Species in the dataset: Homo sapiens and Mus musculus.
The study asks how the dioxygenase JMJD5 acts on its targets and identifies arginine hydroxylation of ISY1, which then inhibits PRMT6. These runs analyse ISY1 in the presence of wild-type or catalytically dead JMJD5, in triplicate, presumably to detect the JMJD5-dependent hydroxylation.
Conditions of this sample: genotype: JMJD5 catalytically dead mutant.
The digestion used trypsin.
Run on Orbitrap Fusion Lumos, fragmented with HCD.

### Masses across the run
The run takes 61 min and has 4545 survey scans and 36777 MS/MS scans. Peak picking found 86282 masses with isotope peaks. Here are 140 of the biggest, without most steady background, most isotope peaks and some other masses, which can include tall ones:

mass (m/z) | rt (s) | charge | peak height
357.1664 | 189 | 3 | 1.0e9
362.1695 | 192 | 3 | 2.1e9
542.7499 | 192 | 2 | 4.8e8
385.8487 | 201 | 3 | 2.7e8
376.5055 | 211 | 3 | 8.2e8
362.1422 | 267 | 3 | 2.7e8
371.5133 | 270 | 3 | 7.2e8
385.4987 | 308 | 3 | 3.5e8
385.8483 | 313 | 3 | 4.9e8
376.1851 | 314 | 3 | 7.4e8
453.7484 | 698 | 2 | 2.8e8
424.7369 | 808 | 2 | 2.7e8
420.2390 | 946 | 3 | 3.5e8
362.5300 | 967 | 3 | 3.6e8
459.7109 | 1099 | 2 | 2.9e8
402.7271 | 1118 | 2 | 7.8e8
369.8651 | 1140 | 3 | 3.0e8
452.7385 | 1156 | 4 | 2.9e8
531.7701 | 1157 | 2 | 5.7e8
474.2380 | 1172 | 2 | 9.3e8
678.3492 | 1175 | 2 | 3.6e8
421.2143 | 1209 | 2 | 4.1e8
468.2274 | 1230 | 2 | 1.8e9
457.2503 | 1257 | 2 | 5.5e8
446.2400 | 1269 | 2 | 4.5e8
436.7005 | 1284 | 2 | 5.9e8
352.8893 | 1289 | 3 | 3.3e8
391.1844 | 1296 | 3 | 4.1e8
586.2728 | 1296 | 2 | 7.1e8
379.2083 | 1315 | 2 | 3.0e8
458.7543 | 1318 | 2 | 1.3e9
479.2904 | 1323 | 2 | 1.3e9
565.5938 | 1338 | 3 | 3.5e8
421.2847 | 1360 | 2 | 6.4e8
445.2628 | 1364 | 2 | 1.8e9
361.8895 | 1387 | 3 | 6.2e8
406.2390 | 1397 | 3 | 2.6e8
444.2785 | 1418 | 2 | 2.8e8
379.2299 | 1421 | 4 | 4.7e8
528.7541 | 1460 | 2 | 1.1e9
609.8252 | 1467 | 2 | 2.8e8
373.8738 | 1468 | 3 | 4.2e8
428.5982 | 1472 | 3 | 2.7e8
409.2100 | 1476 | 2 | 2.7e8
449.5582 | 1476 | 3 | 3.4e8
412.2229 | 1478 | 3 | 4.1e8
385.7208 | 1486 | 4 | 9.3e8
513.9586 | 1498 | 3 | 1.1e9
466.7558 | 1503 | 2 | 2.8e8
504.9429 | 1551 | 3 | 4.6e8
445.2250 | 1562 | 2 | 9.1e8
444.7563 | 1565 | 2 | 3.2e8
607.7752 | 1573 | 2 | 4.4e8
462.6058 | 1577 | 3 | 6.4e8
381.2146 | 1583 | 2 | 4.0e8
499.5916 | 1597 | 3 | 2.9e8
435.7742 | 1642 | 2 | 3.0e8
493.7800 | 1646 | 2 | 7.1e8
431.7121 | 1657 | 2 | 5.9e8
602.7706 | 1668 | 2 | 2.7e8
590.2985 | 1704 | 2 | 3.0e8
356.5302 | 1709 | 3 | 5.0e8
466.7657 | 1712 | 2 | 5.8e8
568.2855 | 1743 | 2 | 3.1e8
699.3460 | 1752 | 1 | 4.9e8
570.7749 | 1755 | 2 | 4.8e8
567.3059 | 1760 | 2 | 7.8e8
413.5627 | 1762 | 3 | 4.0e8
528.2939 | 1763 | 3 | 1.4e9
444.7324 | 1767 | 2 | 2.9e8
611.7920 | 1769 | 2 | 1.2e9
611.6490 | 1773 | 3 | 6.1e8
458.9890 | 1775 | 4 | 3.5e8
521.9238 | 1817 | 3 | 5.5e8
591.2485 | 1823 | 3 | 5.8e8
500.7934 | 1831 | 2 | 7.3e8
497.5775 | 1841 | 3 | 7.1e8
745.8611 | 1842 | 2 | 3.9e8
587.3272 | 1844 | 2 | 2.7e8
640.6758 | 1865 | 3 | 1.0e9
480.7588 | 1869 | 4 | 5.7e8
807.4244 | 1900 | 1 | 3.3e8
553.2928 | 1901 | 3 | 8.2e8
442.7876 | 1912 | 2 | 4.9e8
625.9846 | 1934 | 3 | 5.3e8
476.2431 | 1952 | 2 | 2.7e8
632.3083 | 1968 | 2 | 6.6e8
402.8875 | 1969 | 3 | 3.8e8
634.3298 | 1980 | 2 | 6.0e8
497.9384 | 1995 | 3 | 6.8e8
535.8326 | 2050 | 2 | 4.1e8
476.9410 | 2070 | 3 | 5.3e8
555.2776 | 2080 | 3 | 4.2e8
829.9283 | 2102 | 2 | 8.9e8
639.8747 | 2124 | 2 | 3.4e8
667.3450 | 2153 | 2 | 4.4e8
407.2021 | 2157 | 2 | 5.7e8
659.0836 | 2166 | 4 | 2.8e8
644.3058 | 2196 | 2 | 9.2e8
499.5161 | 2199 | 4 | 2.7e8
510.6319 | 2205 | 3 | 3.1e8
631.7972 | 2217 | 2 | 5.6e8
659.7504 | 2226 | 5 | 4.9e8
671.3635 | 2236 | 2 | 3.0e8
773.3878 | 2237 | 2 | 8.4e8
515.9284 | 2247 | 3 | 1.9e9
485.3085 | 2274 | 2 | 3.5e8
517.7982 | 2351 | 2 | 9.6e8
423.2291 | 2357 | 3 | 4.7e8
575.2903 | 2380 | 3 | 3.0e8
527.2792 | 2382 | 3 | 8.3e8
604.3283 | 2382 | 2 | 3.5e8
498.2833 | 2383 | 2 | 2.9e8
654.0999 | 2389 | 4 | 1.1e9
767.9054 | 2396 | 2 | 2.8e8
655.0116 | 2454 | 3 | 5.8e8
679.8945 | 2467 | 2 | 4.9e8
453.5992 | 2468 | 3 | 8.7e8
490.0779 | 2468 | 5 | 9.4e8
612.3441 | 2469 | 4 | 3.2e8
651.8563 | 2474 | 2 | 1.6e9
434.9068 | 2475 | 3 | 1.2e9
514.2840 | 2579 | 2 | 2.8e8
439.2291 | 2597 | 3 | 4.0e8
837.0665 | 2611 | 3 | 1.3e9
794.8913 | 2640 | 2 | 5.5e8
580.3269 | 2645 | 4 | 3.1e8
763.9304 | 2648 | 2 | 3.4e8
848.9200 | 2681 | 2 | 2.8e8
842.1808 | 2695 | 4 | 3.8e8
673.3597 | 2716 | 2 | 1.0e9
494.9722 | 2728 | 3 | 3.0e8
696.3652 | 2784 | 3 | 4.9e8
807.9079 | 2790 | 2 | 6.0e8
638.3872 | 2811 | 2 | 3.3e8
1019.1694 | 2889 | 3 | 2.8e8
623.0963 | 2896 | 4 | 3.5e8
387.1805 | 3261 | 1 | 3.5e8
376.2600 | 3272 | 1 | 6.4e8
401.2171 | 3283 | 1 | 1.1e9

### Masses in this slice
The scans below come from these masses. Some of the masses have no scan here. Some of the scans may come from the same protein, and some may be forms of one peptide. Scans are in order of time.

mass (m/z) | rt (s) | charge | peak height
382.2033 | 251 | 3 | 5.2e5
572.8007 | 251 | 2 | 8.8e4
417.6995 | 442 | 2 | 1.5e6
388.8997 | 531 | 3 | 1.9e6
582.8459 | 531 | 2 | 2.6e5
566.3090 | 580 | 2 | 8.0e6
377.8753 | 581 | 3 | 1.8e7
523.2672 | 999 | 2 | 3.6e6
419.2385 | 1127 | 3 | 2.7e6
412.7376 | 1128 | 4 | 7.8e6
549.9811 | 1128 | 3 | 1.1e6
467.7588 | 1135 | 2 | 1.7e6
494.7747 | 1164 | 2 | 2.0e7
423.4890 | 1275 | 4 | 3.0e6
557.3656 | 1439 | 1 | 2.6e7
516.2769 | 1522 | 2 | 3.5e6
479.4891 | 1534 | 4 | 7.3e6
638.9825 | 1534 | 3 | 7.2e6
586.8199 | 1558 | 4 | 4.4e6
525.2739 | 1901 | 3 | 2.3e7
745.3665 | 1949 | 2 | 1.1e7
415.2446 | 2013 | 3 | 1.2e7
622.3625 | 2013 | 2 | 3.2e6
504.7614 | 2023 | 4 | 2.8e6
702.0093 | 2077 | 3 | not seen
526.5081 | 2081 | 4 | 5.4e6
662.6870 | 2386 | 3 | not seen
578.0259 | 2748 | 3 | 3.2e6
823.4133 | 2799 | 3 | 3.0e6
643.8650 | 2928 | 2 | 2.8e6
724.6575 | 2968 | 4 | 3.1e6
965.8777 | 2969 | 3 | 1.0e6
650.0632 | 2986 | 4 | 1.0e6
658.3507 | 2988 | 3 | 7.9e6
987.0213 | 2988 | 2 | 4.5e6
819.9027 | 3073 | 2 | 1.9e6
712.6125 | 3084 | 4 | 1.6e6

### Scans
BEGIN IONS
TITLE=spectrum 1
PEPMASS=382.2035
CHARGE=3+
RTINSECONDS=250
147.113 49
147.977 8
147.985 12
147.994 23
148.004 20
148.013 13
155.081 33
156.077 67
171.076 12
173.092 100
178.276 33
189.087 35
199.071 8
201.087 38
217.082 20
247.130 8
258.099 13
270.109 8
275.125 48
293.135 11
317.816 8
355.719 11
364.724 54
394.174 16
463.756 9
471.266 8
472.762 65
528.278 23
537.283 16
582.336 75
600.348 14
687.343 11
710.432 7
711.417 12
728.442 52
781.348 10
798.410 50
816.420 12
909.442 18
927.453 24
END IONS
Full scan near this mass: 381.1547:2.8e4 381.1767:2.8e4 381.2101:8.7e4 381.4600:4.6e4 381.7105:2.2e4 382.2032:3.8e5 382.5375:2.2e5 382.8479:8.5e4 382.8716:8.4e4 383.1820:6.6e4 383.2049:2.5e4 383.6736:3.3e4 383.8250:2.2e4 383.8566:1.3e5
Possible peptides:
1. AESEPREAKK (90%)
Peak annotations: y1+ = 147.11, a2+ = 173.09, internal ES-CO = 189.09, internal ES-H2O = 199.07, b2+ = 201.09, internal ES = 217.08, b3-H2O+ = 270.11, y6-H2O++ = 355.72, y6++ = 364.72, y8-H2O++ = 463.76, y8++ = 472.76, y9-H2O++ = 528.28, y9++ = 537.28, internal PREAK = 582.34, y6-H2O+ = 710.43, y6-NH3+ = 711.42, y6+ = 728.44, b7-H2O+ = 781.35

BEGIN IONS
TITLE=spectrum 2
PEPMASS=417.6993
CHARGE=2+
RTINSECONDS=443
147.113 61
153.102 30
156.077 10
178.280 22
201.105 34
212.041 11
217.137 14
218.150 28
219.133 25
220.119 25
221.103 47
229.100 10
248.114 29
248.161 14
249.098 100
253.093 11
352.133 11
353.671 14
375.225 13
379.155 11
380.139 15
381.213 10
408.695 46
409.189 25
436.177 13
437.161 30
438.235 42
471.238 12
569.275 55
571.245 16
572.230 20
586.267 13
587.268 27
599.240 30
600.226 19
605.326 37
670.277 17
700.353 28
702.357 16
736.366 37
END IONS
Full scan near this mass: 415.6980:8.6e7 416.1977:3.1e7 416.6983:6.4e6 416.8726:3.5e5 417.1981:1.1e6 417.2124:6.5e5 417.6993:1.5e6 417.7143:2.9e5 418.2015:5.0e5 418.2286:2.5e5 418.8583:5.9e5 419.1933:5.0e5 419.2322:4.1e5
Possible peptides:
1. QHMGYAK (99%)
Peak annotations: y1+ = 147.11, y2+ = 218.15, b2-H2O+ = 248.11, b2-NH3+ = 249.10, internal MGY = 352.13, y6++ = 353.67, b3-H2O+ = 379.16, b3-NH3+ = 380.14, y3+ = 381.21, precursor-H2O++ = 408.70, precursor-NH3++ = 409.19, b4-H2O+ = 436.18, b4-NH3+ = 437.16, y4+ = 438.24, y5+ = 569.28, b5-H2O+ = 599.24, b5-NH3+ = 600.23, b6-H2O+ = 670.28

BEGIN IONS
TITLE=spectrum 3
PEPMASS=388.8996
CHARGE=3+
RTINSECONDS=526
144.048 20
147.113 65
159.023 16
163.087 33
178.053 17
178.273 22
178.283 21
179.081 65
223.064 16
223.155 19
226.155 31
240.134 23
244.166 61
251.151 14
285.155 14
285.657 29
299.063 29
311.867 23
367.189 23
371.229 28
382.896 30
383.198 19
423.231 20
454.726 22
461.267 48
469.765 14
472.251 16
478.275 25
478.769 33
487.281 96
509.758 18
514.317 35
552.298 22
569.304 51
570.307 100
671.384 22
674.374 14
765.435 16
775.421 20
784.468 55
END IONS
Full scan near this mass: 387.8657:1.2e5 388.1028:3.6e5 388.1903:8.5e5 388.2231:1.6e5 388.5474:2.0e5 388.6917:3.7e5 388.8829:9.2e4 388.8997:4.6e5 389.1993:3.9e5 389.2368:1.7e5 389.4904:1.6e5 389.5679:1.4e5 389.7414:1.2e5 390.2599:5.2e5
Possible peptides:
1. HLRTPSTKPK (90%)
Peak annotations: y1+ = 147.11, a2+ = 223.16, y2-H2O+ = 226.16, y2+ = 244.17, b2+ = 251.15, precursor-H2O+++ = 382.90, b8++ = 461.27, y9++ = 514.32, b6-H2O+ = 674.37, b7-H2O+ = 775.42

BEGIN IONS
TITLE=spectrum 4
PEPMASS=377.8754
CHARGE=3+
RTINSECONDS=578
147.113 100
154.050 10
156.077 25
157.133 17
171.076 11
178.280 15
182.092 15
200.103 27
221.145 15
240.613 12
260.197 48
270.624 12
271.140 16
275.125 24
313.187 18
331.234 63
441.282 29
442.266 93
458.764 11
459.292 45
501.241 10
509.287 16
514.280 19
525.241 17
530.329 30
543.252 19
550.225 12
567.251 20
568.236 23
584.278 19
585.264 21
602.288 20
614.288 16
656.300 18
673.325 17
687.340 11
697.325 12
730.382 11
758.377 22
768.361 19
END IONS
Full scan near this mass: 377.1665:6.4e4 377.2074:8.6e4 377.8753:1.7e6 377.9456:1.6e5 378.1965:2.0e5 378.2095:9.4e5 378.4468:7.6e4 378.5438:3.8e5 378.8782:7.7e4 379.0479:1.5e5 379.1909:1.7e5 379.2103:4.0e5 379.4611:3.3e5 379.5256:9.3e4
Possible peptides:
1. NTRETAQAIK (99%)
Peak annotations: y1+ = 147.11, internal AQ = 200.10, y2+ = 260.20, internal AQA = 271.14, internal QAI = 313.19, y3+ = 331.23, y4-H2O+ = 441.28, y4-NH3+ = 442.27, y8++ = 458.76, y4+ = 459.29, b4+ = 501.24, y9++ = 509.29, y5+ = 530.33, b5-H2O+ = 584.28, b5-NH3+ = 585.26, b5+ = 602.29, b6-NH3+ = 656.30, b6+ = 673.33

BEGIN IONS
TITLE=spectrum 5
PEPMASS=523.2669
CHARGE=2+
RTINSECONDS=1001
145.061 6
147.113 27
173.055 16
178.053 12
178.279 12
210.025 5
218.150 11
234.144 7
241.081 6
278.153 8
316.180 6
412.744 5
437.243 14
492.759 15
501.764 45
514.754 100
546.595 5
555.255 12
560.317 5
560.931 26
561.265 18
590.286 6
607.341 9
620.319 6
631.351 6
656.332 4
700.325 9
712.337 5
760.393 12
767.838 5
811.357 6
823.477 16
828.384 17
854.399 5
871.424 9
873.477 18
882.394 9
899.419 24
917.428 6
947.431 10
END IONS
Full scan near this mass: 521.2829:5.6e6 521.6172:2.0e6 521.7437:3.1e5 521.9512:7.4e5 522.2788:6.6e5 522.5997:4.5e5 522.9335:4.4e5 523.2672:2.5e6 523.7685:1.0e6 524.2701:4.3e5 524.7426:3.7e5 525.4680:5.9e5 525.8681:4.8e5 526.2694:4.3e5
Possible peptides:
1. (+43.01)-ELEREQAK (90%)
Peak annotations: a1+ = 145.06, y1+ = 147.11, b1+ = 173.06, y2+ = 218.15, y5++ = 316.18, y7++ = 437.24, precursor-NH3++ = 514.75, y5+ = 631.35, b5+ = 700.33, y6+ = 760.39, b6-NH3+ = 811.36, b6+ = 828.38, a7+ = 871.42, y7+ = 873.48, b7-NH3+ = 882.39, b7+ = 899.42

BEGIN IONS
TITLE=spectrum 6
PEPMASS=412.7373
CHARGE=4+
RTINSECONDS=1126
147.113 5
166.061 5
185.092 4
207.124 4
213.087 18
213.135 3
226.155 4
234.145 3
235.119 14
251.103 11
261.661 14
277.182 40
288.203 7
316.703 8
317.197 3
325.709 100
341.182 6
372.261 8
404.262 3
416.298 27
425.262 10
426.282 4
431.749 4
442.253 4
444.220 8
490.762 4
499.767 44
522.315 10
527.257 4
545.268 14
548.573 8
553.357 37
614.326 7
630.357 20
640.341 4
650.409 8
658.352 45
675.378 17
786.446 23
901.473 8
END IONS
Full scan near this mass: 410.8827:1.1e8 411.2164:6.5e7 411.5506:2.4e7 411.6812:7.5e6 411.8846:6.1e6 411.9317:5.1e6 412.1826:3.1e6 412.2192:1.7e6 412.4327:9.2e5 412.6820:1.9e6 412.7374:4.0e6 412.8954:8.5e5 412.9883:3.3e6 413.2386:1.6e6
Possible peptides:
1. GRTETLKPDPHLRK (99%)
Peak annotations: y1+ = 147.11, internal PD-CO = 185.09, internal PH-CO = 207.12, internal PD = 213.09, internal KP = 226.16, internal PH = 235.12, y4++ = 277.18, y5-NH3++ = 317.20, y5++ = 325.71, internal KPD = 341.18, y3+ = 416.30, y7++ = 431.75, b8++ = 442.25, b4+ = 444.22, b9-H2O++ = 490.76, b9++ = 499.77, b5-H2O+ = 527.26, b5+ = 545.27, y4+ = 553.36, a6+ = 630.36, b6-H2O+ = 640.34, y5+ = 650.41, b6+ = 658.35, b7+ = 786.45

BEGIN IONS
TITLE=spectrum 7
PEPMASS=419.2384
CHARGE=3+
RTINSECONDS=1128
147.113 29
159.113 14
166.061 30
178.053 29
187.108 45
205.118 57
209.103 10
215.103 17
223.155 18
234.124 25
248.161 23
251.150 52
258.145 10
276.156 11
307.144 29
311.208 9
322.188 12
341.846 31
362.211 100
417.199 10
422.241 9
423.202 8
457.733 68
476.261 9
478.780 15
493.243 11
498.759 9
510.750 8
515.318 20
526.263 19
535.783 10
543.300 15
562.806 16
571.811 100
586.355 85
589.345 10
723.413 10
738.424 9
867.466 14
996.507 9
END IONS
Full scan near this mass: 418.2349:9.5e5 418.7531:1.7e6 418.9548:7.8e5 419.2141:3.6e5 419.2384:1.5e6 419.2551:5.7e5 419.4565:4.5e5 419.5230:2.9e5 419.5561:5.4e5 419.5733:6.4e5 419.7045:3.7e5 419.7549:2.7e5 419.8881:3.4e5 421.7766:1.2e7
Possible peptides:
1. LGEGRLPKEEK (99%)
Peak annotations: y1+ = 147.11, y2-H2O+ = 258.15, y2+ = 276.16, b7++ = 362.21, y8++ = 478.78, y9++ = 543.30, y10-H2O++ = 562.81, y10++ = 571.81, b7+ = 723.41

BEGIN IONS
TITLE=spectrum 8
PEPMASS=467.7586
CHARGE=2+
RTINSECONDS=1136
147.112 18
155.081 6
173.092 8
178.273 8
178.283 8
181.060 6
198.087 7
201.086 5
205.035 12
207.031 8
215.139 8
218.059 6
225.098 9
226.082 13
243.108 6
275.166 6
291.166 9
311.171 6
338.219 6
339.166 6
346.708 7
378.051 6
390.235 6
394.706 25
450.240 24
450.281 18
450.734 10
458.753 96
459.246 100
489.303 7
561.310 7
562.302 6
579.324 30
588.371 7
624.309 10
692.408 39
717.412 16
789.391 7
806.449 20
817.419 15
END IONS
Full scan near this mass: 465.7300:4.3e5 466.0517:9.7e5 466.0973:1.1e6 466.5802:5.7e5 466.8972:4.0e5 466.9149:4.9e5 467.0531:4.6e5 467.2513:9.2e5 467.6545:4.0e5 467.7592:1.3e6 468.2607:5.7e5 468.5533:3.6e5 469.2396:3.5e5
Possible peptides:
1. QNLERFK (99%)
Peak annotations: y1+ = 147.11, b2-H2O+ = 225.10, b2-NH3+ = 226.08, b2+ = 243.11, b3-NH3+ = 339.17, y5++ = 346.71, b6++ = 394.71, y3+ = 450.28, precursor-H2O++ = 458.75, precursor-NH3++ = 459.25, y4-H2O+ = 561.31, y4-NH3+ = 562.30, y4+ = 579.32, b5-NH3+ = 624.31, y5+ = 692.41, y6+ = 806.45
Probably co-isolated: GC(+57.02)EVVVSGK, 2+, precursor 467.74. Ions: b2+ = 218.06, y3+ = 291.17, y4+ = 390.24, y5+ = 489.30, y6+ = 588.37, y7+ = 717.41

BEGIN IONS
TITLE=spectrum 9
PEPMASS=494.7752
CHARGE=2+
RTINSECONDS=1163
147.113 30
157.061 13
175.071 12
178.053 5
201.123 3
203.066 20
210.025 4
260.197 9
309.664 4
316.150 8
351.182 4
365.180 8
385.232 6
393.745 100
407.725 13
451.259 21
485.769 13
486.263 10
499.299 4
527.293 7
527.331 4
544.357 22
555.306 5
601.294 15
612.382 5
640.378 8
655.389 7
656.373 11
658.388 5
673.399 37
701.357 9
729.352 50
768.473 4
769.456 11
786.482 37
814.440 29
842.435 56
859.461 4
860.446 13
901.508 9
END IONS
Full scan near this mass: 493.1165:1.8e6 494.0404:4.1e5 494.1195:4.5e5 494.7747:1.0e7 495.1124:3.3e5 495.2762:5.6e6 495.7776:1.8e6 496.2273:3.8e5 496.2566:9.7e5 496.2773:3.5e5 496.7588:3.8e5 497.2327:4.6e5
Possible peptides:
1. SDLERQLK (99%)
Peak annotations: y1+ = 147.11, a2+ = 175.07, b2+ = 203.07, y2+ = 260.20, b3+ = 316.15, b6++ = 365.18, y6-NH3++ = 385.23, y6++ = 393.75, y7++ = 451.26, precursor-H2O++ = 485.77, precursor-NH3++ = 486.26, internal LERQ = 527.29, y4-NH3+ = 527.33, y4+ = 544.36, b5+ = 601.29, y5-H2O+ = 655.39, y5-NH3+ = 656.37, y5+ = 673.40, a6+ = 701.36, b6+ = 729.35, y6-H2O+ = 768.47, y6-NH3+ = 769.46, y6+ = 786.48, a7+ = 814.44, b7+ = 842.44, y7+ = 901.51

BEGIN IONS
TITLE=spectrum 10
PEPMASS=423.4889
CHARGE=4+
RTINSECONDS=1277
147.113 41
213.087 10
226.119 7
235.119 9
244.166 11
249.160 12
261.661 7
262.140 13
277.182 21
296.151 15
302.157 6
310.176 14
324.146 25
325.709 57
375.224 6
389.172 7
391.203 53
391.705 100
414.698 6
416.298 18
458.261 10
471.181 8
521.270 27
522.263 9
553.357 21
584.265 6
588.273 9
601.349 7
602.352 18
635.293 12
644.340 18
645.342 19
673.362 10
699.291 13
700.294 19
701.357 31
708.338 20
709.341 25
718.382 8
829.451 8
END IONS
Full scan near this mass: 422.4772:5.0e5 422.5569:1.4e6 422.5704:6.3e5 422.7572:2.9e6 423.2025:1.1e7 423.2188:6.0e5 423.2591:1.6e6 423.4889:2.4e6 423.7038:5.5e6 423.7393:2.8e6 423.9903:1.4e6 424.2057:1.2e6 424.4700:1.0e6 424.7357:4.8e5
Compared with scan 6, the neutral mass is about 43.01 Da heavier. Shared peaks include scan 6's y1+, y3+, y4+, y4++ and y5++. Moved by the same mass, divided by the ion's charge: scan 6's b5+ to 588.27, b6+ to 701.36, b7+ to 829.45, b9++ to 521.27.
Possible peptides:
1. (+43.01)-GRTETLKPDPHLRK (80%)
2. none of these (20%)
Peak annotations: y1+ = 147.11, y4++ = 277.18, y5++ = 325.71, y3+ = 416.30, b9++ = 521.27, y4+ = 553.36, b5+ = 588.27, a6+ = 673.36, b6+ = 701.36, b7+ = 829.45

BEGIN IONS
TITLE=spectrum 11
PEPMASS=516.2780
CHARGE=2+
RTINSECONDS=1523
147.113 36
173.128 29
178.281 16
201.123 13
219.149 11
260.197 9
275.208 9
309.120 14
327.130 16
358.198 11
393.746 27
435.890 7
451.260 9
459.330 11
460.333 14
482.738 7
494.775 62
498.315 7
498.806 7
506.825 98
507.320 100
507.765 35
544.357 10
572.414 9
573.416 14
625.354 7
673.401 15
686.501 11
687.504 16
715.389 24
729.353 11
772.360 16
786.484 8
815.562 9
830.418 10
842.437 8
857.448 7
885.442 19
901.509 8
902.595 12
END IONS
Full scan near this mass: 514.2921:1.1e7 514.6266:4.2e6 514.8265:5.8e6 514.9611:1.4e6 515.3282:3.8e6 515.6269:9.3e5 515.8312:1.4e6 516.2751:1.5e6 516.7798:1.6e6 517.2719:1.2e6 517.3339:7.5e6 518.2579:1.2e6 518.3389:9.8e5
Compared with scan 9, the neutral mass is about 43.01 Da heavier. The peaks in common include scan 9's y1+, y2+, y4+, y5+, y6+, y6++, y7+ and y7++. Shifted by that mass: that scan's b6+ to 772.36, b7+ to 885.44.
Possible peptides:
1. (+43.01)-SDLERQLK (85%)
2. none of these (15%)
Peak annotations: y1+ = 147.11, y2+ = 260.20, y6++ = 393.75, y7++ = 451.26, precursor-NH3++ = 507.77, y4+ = 544.36, y5+ = 673.40, b6+ = 772.36, y6+ = 786.48, a7+ = 857.45, b7+ = 885.44, y7+ = 901.51

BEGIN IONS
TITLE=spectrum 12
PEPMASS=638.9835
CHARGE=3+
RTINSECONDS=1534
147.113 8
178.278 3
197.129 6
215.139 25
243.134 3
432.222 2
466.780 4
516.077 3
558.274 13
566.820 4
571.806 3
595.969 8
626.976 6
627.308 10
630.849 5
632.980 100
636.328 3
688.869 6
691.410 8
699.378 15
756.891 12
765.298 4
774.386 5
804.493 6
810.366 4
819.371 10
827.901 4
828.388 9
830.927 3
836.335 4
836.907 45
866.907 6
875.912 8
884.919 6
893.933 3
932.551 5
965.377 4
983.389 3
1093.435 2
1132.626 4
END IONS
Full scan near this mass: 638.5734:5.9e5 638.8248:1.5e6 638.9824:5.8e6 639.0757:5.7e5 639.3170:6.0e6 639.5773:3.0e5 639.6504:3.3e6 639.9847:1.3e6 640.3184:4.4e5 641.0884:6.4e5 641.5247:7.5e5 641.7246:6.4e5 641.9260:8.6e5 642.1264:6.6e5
Possible peptides:
1. EIC(+57.02)DHQAEQLSRTSLK (99%)
Peak annotations: y1+ = 147.11, a2+ = 215.14, b2+ = 243.13, internal SRTS = 432.22, y8++ = 466.78, y14+++ = 558.27, y10++ = 566.82, y15+++ = 595.97, y11++ = 630.85, precursor-H2O+++ = 632.98, y6+ = 691.41, y12++ = 699.38, y13++ = 756.89, b6-H2O+ = 765.30, y7+ = 804.49, b14-H2O++ = 819.37, y14-H2O++ = 827.90, b7-H2O+ = 836.34, y14++ = 836.91, b15-H2O++ = 875.91, b15++ = 884.92, y8+ = 932.55, b8-H2O+ = 965.38, b8+ = 983.39, b9-H2O+ = 1093.44, y10+ = 1132.63

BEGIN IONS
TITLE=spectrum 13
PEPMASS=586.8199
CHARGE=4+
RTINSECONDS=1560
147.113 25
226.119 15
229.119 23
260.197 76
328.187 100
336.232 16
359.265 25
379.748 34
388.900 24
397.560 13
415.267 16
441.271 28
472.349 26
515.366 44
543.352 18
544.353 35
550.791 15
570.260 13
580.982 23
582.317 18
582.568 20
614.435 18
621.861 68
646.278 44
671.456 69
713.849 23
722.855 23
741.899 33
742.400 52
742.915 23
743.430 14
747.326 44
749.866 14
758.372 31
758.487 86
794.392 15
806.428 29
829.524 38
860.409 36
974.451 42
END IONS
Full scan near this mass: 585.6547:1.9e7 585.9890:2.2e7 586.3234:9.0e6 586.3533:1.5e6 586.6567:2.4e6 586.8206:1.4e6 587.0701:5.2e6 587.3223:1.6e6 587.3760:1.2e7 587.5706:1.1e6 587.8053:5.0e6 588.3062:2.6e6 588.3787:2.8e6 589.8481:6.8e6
Possible peptides:
1. RASSEDTLNKPGSTAASGVVRLK (99%)
Peak annotations: y1+ = 147.11, y2+ = 260.20, y6++ = 336.23, y7++ = 379.75, y8++ = 415.27, y4+ = 515.37, precursor-H2O++++ = 582.32, precursor-NH3++++ = 582.57, y5+ = 614.44, y13++ = 621.86, b6+ = 646.28, y6+ = 671.46, b14-H2O++ = 713.85, b14++ = 722.86, b7+ = 747.33, b15-NH3++ = 749.87, b15++ = 758.37, y7+ = 758.49, y8+ = 829.52, b8+ = 860.41, b9+ = 974.45

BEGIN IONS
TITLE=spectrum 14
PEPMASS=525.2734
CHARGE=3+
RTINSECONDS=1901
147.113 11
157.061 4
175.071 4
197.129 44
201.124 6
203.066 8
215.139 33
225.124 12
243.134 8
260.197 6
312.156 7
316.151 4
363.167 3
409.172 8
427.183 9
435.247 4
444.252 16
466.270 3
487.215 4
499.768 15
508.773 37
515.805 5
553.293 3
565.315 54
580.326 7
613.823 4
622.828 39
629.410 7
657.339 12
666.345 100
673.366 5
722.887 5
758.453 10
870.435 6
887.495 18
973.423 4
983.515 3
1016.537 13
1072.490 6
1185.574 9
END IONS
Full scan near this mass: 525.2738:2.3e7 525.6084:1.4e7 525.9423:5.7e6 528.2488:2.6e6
Possible peptides:
1. ELSDLEEENRVLK (99%)
Peak annotations: y1+ = 147.11, internal SD-CO = 175.07, internal LS = 201.12, internal SD = 203.07, a2+ = 215.14, b2-H2O+ = 225.12, b2+ = 243.13, y2+ = 260.20, b3-H2O+ = 312.16, internal LSD = 316.15, b4-H2O+ = 427.18, y7-H2O++ = 435.25, y7++ = 444.25, y8-H2O++ = 499.77, y8++ = 508.77, y9++ = 565.32, y10-H2O++ = 613.82, y10++ = 622.83, y5+ = 629.41, y11-H2O++ = 657.34, y11++ = 666.35, y12++ = 722.89, y6+ = 758.45, y7+ = 887.50, y8+ = 1016.54

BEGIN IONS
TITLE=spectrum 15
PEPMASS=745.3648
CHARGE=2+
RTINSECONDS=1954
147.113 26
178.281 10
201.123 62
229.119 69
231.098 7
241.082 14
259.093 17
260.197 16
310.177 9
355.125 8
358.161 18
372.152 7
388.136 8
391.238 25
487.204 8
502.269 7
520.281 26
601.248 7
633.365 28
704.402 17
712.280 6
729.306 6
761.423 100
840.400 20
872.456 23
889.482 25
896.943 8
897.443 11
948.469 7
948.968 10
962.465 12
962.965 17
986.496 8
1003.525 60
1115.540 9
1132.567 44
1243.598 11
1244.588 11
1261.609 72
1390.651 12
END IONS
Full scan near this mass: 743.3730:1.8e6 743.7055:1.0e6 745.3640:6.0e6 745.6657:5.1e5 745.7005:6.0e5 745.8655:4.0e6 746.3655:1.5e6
Possible peptides:
1. VEEENQGALEMIK (99%)
Peak annotations: y1+ = 147.11, a2+ = 201.12, b2+ = 229.12, internal EE-CO = 231.10, internal EE-H2O = 241.08, internal EE = 259.09, y2+ = 260.20, b3+ = 358.16, internal ENQ = 372.15, internal EEE = 388.14, y3+ = 391.24, b4+ = 487.20, y9++ = 502.27, y4+ = 520.28, b5+ = 601.25, y5+ = 633.37, y6+ = 704.40, b6-NH3+ = 712.28, b6+ = 729.31, y7+ = 761.42, y8-NH3+ = 872.46, y8+ = 889.48, y9-NH3+ = 986.50, y9+ = 1003.53, y10-NH3+ = 1115.54, y10+ = 1132.57, y11-H2O+ = 1243.60, y11-NH3+ = 1244.59, y11+ = 1261.61, y12+ = 1390.65

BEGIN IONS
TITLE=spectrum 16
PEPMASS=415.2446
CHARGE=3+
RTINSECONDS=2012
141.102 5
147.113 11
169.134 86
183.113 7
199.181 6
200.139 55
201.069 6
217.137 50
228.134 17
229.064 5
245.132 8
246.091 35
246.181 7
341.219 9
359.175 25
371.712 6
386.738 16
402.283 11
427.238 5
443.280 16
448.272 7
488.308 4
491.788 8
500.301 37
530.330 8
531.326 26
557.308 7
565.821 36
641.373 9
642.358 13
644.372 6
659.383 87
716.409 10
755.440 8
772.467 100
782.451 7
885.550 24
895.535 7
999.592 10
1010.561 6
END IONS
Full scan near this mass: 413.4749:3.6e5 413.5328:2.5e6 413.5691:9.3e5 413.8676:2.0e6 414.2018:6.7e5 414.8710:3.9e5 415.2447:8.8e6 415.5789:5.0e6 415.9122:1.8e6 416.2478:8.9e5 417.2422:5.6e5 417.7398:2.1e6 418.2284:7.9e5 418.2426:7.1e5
Possible peptides:
1. LMNLLQERVK (99%)
Peak annotations: y1+ = 147.11, internal NL-CO = 200.14, a2+ = 217.14, internal NL = 228.13, b2+ = 245.13, internal MN = 246.09, y2+ = 246.18, internal NLL = 341.22, b3+ = 359.18, y6++ = 386.74, y3+ = 402.28, y7++ = 443.28, y8-NH3++ = 491.79, y8++ = 500.30, y4+ = 531.33, y9-NH3++ = 557.31, y9++ = 565.82, y5-H2O+ = 641.37, y5-NH3+ = 642.36, y5+ = 659.38, y6-NH3+ = 755.44, y6+ = 772.47, y7+ = 885.55, y8+ = 999.59

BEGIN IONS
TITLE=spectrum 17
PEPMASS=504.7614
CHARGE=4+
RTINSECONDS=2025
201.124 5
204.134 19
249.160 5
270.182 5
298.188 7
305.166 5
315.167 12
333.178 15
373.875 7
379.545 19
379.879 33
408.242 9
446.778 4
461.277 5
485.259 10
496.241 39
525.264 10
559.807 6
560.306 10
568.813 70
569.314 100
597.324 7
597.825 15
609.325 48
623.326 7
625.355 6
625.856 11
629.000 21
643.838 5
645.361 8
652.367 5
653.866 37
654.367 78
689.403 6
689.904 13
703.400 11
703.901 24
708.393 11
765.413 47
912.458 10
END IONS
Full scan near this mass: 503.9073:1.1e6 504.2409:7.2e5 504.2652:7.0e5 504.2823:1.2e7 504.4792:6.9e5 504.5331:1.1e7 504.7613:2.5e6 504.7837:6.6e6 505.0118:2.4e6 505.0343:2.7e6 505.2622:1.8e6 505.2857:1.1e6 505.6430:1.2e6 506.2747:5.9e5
Possible peptides:
1. MPRNNQLLHFAFREDK (60%)
2. none of these (40%)
Peak annotations: y8++ = 525.26, y15+++ = 629.00, y7+ = 912.46
Probably co-isolated: RGRDKPPLTDIGVLYEGK, 4+, precursor 504.28. Ions: y2+ = 204.13, y3+ = 333.18, b4+ = 485.26, y4+ = 496.24, y5+ = 609.33, y6+ = 708.39, y7+ = 765.41

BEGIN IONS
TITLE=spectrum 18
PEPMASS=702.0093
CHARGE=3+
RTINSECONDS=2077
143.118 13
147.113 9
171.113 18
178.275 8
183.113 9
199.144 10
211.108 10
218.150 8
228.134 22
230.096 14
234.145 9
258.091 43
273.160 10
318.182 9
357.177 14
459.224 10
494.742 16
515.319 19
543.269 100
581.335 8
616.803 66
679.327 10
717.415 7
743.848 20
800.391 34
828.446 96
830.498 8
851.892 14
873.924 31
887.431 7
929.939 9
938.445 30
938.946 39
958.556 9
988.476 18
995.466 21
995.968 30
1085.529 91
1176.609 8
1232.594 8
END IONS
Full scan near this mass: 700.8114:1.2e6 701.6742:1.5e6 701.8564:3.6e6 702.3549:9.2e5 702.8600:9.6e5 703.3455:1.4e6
Possible peptides:
1. LNEFLELERHNNNMMAK isolated at M+1 (99%)
Peak annotations: y1+ = 147.11, b2-NH3+ = 211.11, y2+ = 218.15, b2+ = 228.13, b3+ = 357.18, y11++ = 679.33, y12++ = 743.85, y13++ = 800.39, y14++ = 873.92, y15-NH3++ = 929.94, y15++ = 938.45, y15++ iso1 = 938.95, y16++ = 995.47, y16++ iso1 = 995.97

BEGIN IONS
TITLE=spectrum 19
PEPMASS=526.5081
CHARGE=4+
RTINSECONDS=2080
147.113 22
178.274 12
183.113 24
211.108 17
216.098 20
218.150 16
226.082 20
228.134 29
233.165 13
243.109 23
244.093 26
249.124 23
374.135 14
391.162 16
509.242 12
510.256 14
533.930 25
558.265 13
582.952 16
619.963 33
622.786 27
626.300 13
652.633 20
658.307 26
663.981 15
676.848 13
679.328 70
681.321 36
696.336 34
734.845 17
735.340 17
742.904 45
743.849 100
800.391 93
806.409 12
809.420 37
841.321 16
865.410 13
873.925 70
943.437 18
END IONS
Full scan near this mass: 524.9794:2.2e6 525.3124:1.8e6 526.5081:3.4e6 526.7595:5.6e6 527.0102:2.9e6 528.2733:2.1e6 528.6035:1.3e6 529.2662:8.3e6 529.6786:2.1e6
Possible peptides:
1. LNEFLELERHNNNMMAK (99%)
Peak annotations: y1+ = 147.11, b2-NH3+ = 211.11, internal NE-CO = 216.10, y2+ = 218.15, internal NE-H2O = 226.08, b2+ = 228.13, internal NE = 244.09, internal NEF = 391.16, y13+++ = 533.93, y9++ = 558.27, y14+++ = 582.95, y10++ = 622.79, y16+++ = 663.98, y11++ = 679.33, y12-H2O++ = 734.85, y12-NH3++ = 735.34, y12++ = 743.85, y13++ = 800.39, y14-NH3++ = 865.41, y14++ = 873.93, b15++ = 943.44

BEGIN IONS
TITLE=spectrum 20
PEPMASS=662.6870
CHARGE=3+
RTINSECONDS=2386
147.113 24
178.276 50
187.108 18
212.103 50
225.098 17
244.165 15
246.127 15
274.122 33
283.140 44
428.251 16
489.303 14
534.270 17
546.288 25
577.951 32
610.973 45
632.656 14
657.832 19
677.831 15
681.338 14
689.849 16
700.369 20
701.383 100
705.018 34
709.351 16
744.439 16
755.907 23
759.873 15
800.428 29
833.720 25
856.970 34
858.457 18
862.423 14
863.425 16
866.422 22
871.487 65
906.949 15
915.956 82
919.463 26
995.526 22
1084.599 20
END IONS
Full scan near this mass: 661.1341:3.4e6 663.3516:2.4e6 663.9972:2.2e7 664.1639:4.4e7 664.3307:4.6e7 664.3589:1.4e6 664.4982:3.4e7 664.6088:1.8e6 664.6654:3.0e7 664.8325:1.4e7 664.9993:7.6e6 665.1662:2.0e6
Possible peptides:
1. LC(+57.02)LTVYQLHALQPNSTK (90%)
Peak annotations: y1+ = 147.11, a2+ = 246.13, b2+ = 274.12, y5+ = 546.29, y12++ = 700.37, y14++ = 800.43, y15++ = 856.97, y9+ = 995.53
Probably co-isolated: HSPSHPVGPKPHLDNMVPNALNVGLPDLQTK, 5+, precursor 662.75. Ions: b2+ = 225.10, y4+ = 489.30, y6+ = 701.38, y8+ = 871.49, y10+ = 1084.60

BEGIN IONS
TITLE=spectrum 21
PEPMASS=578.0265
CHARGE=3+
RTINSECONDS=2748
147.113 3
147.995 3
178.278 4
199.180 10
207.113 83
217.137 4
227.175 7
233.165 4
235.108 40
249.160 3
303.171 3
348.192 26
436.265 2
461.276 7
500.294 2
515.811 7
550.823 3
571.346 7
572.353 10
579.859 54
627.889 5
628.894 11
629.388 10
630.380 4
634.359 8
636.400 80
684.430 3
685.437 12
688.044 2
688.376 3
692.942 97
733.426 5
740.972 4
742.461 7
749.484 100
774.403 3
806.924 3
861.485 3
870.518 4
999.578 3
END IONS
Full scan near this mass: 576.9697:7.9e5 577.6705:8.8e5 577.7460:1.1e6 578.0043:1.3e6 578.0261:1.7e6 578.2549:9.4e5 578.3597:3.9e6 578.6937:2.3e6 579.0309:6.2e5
Possible peptides:
1. SFLILPFQRITRLK (90%)
Peak annotations: y1+ = 147.11, internal LI-CO = 199.18, a2+ = 207.11, internal LI = 227.18, b2+ = 235.11, b3+ = 348.19, b4+ = 461.28, y9-NH3++ = 571.35, precursor-NH3+++ = 572.35, y9++ = 579.86, y10-NH3++ = 627.89, y10++ = 636.40, y11-NH3++ = 684.43, y11++ = 692.94, y12-NH3++ = 740.97, y12++ = 749.48

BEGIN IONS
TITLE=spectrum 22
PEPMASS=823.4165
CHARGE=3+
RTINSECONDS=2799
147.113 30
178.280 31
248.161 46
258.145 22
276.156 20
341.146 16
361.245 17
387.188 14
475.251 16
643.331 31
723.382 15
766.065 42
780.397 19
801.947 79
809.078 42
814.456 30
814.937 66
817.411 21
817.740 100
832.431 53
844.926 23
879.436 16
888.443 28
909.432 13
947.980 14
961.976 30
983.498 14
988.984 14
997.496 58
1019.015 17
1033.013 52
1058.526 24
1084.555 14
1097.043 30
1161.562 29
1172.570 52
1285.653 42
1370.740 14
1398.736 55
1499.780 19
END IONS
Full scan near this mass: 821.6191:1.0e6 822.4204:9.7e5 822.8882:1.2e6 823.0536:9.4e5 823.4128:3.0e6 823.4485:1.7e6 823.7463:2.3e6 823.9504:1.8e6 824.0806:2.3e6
Possible peptides: no peptide assigned

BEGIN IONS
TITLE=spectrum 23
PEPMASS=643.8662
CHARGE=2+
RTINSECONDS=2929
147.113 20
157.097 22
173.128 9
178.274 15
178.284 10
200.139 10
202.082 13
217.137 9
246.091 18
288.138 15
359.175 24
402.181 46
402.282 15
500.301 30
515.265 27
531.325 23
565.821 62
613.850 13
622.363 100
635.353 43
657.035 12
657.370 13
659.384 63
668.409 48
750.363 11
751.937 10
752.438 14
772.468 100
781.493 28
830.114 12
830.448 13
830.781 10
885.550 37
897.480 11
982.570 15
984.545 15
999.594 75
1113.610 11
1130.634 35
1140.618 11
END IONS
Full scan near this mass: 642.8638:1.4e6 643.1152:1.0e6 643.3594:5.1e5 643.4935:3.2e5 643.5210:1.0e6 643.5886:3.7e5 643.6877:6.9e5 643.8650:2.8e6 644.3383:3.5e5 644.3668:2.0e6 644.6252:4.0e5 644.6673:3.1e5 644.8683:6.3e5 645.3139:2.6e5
Relative to scan 16, this peptide measures about 43.01 Da heavier. Shared peaks include scan 16's y3+, y4+, y5+, y6+, y7+, y8+, y8++ and y9++. Shifted by that mass: scan 16's b2+ to 288.14, b3+ to 402.18.
Possible peptides:
1. (+43.01)-LMNLLQERVK (85%)
2. none of these (15%)
Peak annotations: y1+ = 147.11, b1+ = 157.10, internal MN = 246.09, b2+ = 288.14, internal MNL = 359.18, b3+ = 402.18, y3+ = 402.28, y8++ = 500.30, b4+ = 515.27, y4+ = 531.33, y9++ = 565.82, precursor-NH3++ = 635.35, y5+ = 659.38, y6+ = 772.47, y7+ = 885.55, y8-NH3+ = 982.57, y8+ = 999.59, y9-NH3+ = 1113.61, y9+ = 1130.63, b9+ = 1140.62

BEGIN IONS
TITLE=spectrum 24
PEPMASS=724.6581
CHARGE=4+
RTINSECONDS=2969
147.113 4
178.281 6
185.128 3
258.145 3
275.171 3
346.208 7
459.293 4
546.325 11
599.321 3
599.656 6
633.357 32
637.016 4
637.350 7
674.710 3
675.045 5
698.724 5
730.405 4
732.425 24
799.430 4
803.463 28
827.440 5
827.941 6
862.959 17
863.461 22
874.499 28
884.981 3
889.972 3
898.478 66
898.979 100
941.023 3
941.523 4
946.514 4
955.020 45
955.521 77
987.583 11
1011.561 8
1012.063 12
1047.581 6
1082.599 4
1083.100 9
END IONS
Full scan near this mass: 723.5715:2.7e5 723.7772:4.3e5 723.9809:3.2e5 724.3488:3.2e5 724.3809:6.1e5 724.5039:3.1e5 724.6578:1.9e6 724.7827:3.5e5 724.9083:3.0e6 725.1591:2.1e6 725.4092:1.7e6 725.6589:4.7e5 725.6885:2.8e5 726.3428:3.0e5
Possible peptides:
1. KPMVVLGSSALQRNDGAAILAAVSSIAQK (90%)
Peak annotations: y1+ = 147.11, internal AL = 185.13, y2-NH3+ = 258.15, y2+ = 275.17, y3+ = 346.21, y4+ = 459.29, y5+ = 546.33, b18+++ = 599.32, b18+++ iso1 = 599.66, y6+ = 633.36, b19+++ = 637.02, b19+++ iso1 = 637.35, b20+++ = 674.71, b20+++ iso1 = 675.05, y7+ = 732.43, y8+ = 803.46, b16++ = 827.44, b16++ iso1 = 827.94, b17++ = 862.96, b17++ iso1 = 863.46, y9+ = 874.50, b18-NH3++ = 889.97, b18++ = 898.48, b18++ iso1 = 898.98, b19-NH3++ = 946.51, b19++ = 955.02, b19++ iso1 = 955.52, y10+ = 987.58, b20++ = 1011.56, b20++ iso1 = 1012.06, b22++ = 1082.60, b22++ iso1 = 1083.10

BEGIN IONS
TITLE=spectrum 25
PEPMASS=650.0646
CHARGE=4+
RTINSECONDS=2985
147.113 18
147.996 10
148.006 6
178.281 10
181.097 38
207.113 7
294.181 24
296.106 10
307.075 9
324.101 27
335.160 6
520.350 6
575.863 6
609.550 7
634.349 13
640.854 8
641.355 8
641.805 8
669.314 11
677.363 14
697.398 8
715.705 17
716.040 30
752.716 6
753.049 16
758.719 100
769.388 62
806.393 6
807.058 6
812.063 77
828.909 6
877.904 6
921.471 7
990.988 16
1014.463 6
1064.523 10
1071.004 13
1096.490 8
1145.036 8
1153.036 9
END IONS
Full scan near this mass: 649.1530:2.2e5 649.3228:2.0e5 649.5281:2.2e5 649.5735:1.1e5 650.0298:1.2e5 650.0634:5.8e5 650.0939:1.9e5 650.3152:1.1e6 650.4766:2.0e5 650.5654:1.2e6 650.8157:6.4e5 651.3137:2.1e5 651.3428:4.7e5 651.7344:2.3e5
Possible peptides:
1. YC(+57.02)EDESRTYLGMSTLRDLIFK (99%)
Peak annotations: y1+ = 147.11, y2+ = 294.18, a2+ = 296.11, b2+ = 324.10, y4+ = 520.35, y16+++ = 634.35, y11++ = 640.85, y11++ iso1 = 641.36, y17+++ = 677.36, y12++ = 697.40, y18+++ = 715.71, y18+++ iso1 = 716.04, y19+++ = 758.72, y20+++ = 812.06

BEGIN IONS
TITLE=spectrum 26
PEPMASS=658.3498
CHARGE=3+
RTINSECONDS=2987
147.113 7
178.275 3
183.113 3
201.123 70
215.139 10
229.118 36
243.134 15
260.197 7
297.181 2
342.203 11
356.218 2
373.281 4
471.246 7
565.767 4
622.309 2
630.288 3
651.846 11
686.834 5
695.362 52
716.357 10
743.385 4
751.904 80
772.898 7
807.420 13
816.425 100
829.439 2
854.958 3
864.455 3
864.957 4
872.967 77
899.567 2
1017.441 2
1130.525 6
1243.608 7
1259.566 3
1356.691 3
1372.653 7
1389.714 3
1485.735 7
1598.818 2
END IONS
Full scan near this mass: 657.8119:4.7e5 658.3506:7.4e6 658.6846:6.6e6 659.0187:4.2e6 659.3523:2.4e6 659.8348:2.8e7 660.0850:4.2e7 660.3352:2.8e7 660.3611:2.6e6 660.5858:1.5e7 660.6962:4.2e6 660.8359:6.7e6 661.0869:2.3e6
Possible peptides:
1. DLLELSC(+57.02)NELRQELLK (99%)
Peak annotations: y1+ = 147.11, a2+ = 201.12, internal LE-CO = 215.14, b2+ = 229.12, internal LE = 243.13, y2+ = 260.20, b3+ = 342.20, internal LLE = 356.22, y3+ = 373.28, b4+ = 471.25, y10++ = 651.85, y11++ = 695.36, y12-NH3++ = 743.39, y12++ = 751.90, y13-H2O++ = 807.42, y13++ = 816.43, y14-NH3++ = 864.46, y14-NH3++ iso1 = 864.96, y14++ = 872.97, y7+ = 899.57, y11+ = 1389.71

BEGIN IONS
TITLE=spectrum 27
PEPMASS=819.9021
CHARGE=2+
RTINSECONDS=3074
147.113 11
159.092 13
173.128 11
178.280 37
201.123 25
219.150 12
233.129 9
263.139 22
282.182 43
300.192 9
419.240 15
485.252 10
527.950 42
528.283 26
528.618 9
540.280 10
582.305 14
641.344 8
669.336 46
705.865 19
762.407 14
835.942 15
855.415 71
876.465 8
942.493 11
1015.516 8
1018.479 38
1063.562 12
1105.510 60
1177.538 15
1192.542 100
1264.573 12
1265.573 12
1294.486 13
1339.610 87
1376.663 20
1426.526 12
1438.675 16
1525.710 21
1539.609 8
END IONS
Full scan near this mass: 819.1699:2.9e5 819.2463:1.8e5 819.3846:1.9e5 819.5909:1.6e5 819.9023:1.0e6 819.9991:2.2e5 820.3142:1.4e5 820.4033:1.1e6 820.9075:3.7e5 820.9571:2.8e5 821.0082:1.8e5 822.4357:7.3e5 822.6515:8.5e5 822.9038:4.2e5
Possible peptides:
1. ISVFSSYWSYRPF (99%)
Peak annotations: imm. W = 159.09, a2+ = 173.13, b2+ = 201.12, y2+ = 263.14, b3-H2O+ = 282.18, b3+ = 300.19, y3+ = 419.24, y4+ = 582.31, y5+ = 669.34, y6+ = 855.42, y7+ = 1018.48, y8+ = 1105.51, y9+ = 1192.54, y10+ = 1339.61, b11+ = 1376.66, y11+ = 1438.68, y12+ = 1525.71

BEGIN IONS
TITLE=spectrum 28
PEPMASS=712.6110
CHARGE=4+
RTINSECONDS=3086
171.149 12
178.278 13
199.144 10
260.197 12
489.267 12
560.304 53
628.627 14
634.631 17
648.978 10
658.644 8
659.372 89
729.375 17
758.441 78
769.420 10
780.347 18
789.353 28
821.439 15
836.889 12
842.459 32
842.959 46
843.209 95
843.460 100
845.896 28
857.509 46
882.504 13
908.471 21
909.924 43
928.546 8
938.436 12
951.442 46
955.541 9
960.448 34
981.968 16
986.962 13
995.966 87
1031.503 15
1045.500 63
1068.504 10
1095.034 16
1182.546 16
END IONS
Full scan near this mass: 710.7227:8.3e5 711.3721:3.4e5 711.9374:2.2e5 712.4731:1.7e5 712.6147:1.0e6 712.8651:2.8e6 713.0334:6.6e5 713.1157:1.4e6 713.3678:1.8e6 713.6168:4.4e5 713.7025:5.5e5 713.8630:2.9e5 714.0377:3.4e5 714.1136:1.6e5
Possible peptides:
1. EETEEWRRFQADLQTAVVVANDIK (90%)
Peak annotations: internal VV-CO = 171.15, internal VV = 199.14, y2+ = 260.20, y4+ = 489.27, y5+ = 560.30, y6+ = 659.37, y7+ = 758.44, b12-H2O++ = 780.35, b12++ = 789.35, b13-H2O++ = 836.89, b13++ = 845.90, y8+ = 857.51, b14++ = 909.92, y9+ = 928.55, b15-H2O++ = 951.44, b15++ = 960.45, b16-H2O++ = 986.96, b16++ = 995.97, b17++ = 1045.50, b18++ = 1095.03
Probably co-isolated: MIHSLFLINC(+57.02)SGDIFLEK, 3+, precursor 713.03. Ions: b6+ = 729.38, y7+ = 821.44, b7+ = 842.46, y8+ = 908.47, b8+ = 955.54, y9+ = 1068.50, y10+ = 1182.55

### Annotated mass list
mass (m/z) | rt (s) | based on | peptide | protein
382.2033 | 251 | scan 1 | AESEPREAKK | MLLT1
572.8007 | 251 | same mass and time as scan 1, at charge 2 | AESEPREAKK | MLLT1
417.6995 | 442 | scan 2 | QHMGYAK | LUC7L3
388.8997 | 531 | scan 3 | HLRTPSTKPK | SPECC1
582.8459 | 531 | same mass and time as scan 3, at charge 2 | HLRTPSTKPK | SPECC1
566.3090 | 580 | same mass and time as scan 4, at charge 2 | NTRETAQAIK | RPL17
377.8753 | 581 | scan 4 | NTRETAQAIK | RPL17
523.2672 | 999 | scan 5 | (+43.01)-ELEREQAK | MLLT1
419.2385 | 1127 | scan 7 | LGEGRLPKEEK | MLLT1
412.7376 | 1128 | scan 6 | GRTETLKPDPHLRK | SPECC1
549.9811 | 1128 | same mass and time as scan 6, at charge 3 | GRTETLKPDPHLRK | SPECC1
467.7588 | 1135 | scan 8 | QNLERFK | DDX1
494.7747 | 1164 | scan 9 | SDLERQLK | SPECC1
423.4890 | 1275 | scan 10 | (+43.01)-GRTETLKPDPHLRK (uncertain) | SPECC1, if the peptide is right
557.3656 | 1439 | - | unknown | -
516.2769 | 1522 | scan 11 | (+43.01)-SDLERQLK | SPECC1
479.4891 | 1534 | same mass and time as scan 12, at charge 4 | EIC(+57.02)DHQAEQLSRTSLK | SPECC1
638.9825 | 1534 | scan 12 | EIC(+57.02)DHQAEQLSRTSLK | SPECC1
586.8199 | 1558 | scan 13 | RASSEDTLNKPGSTAASGVVRLK | SPECC1
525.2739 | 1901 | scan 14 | ELSDLEEENRVLK | SPECC1
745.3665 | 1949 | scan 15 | VEEENQGALEMIK | SPECC1
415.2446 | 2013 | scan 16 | LMNLLQERVK | SPECC1
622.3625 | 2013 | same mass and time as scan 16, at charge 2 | LMNLLQERVK | SPECC1
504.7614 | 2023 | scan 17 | MPRNNQLLHFAFREDK (uncertain) | ROGDI, if the peptide is right
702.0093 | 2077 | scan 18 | LNEFLELERHNNNMMAK isolated at M+1 | SPECC1
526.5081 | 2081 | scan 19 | LNEFLELERHNNNMMAK | SPECC1
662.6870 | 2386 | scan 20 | LC(+57.02)LTVYQLHALQPNSTK | ROGDI
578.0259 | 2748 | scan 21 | SFLILPFQRITRLK | ARHGEF5 (or a close relative)
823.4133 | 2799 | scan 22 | unknown | -
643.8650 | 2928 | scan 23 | (+43.01)-LMNLLQERVK | SPECC1
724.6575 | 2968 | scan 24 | KPMVVLGSSALQRNDGAAILAAVSSIAQK | NDUFS1
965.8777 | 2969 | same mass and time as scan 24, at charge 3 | KPMVVLGSSALQRNDGAAILAAVSSIAQK | NDUFS1
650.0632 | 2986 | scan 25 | YC(+57.02)EDESRTYLGMSTLRDLIFK | SYMPK
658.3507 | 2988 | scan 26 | DLLELSC(+57.02)NELRQELLK | SPECC1
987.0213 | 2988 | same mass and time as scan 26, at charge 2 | DLLELSC(+57.02)NELRQELLK | SPECC1
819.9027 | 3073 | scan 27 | ISVFSSYWSYRPF | ROGDI
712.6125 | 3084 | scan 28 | EETEEWRRFQADLQTAVVVANDIK | SPECC1

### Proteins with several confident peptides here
- Scans 1, 5 and 7: 3 peptides of Protein ENL (MLLT1, Q03111). These scans cover residues 217-224, 233-243 and 343-352 of its 559 residues.
- Scans 3, 6, 9, 11, 12, 13, 14, 15, 16, 18, 19, 23, 26 and 28: 11 peptides of Cytospin-B (SPECC1, Q5M775). These scans cover residues 52-74, 146-155, 239-251, 443-452, 498-510, 519-535, 592-607, 631-646, 701-708, 716-739 and 898-911 of its 1068 residues. Scan 10 may belong here too.
- Scans 20 and 27: 2 peptides of Protein rogdi homolog (ROGDI, Q9GZN7). These scans cover residues 199-215 and 275-287 of its 287 residues. Scan 17 may belong here too.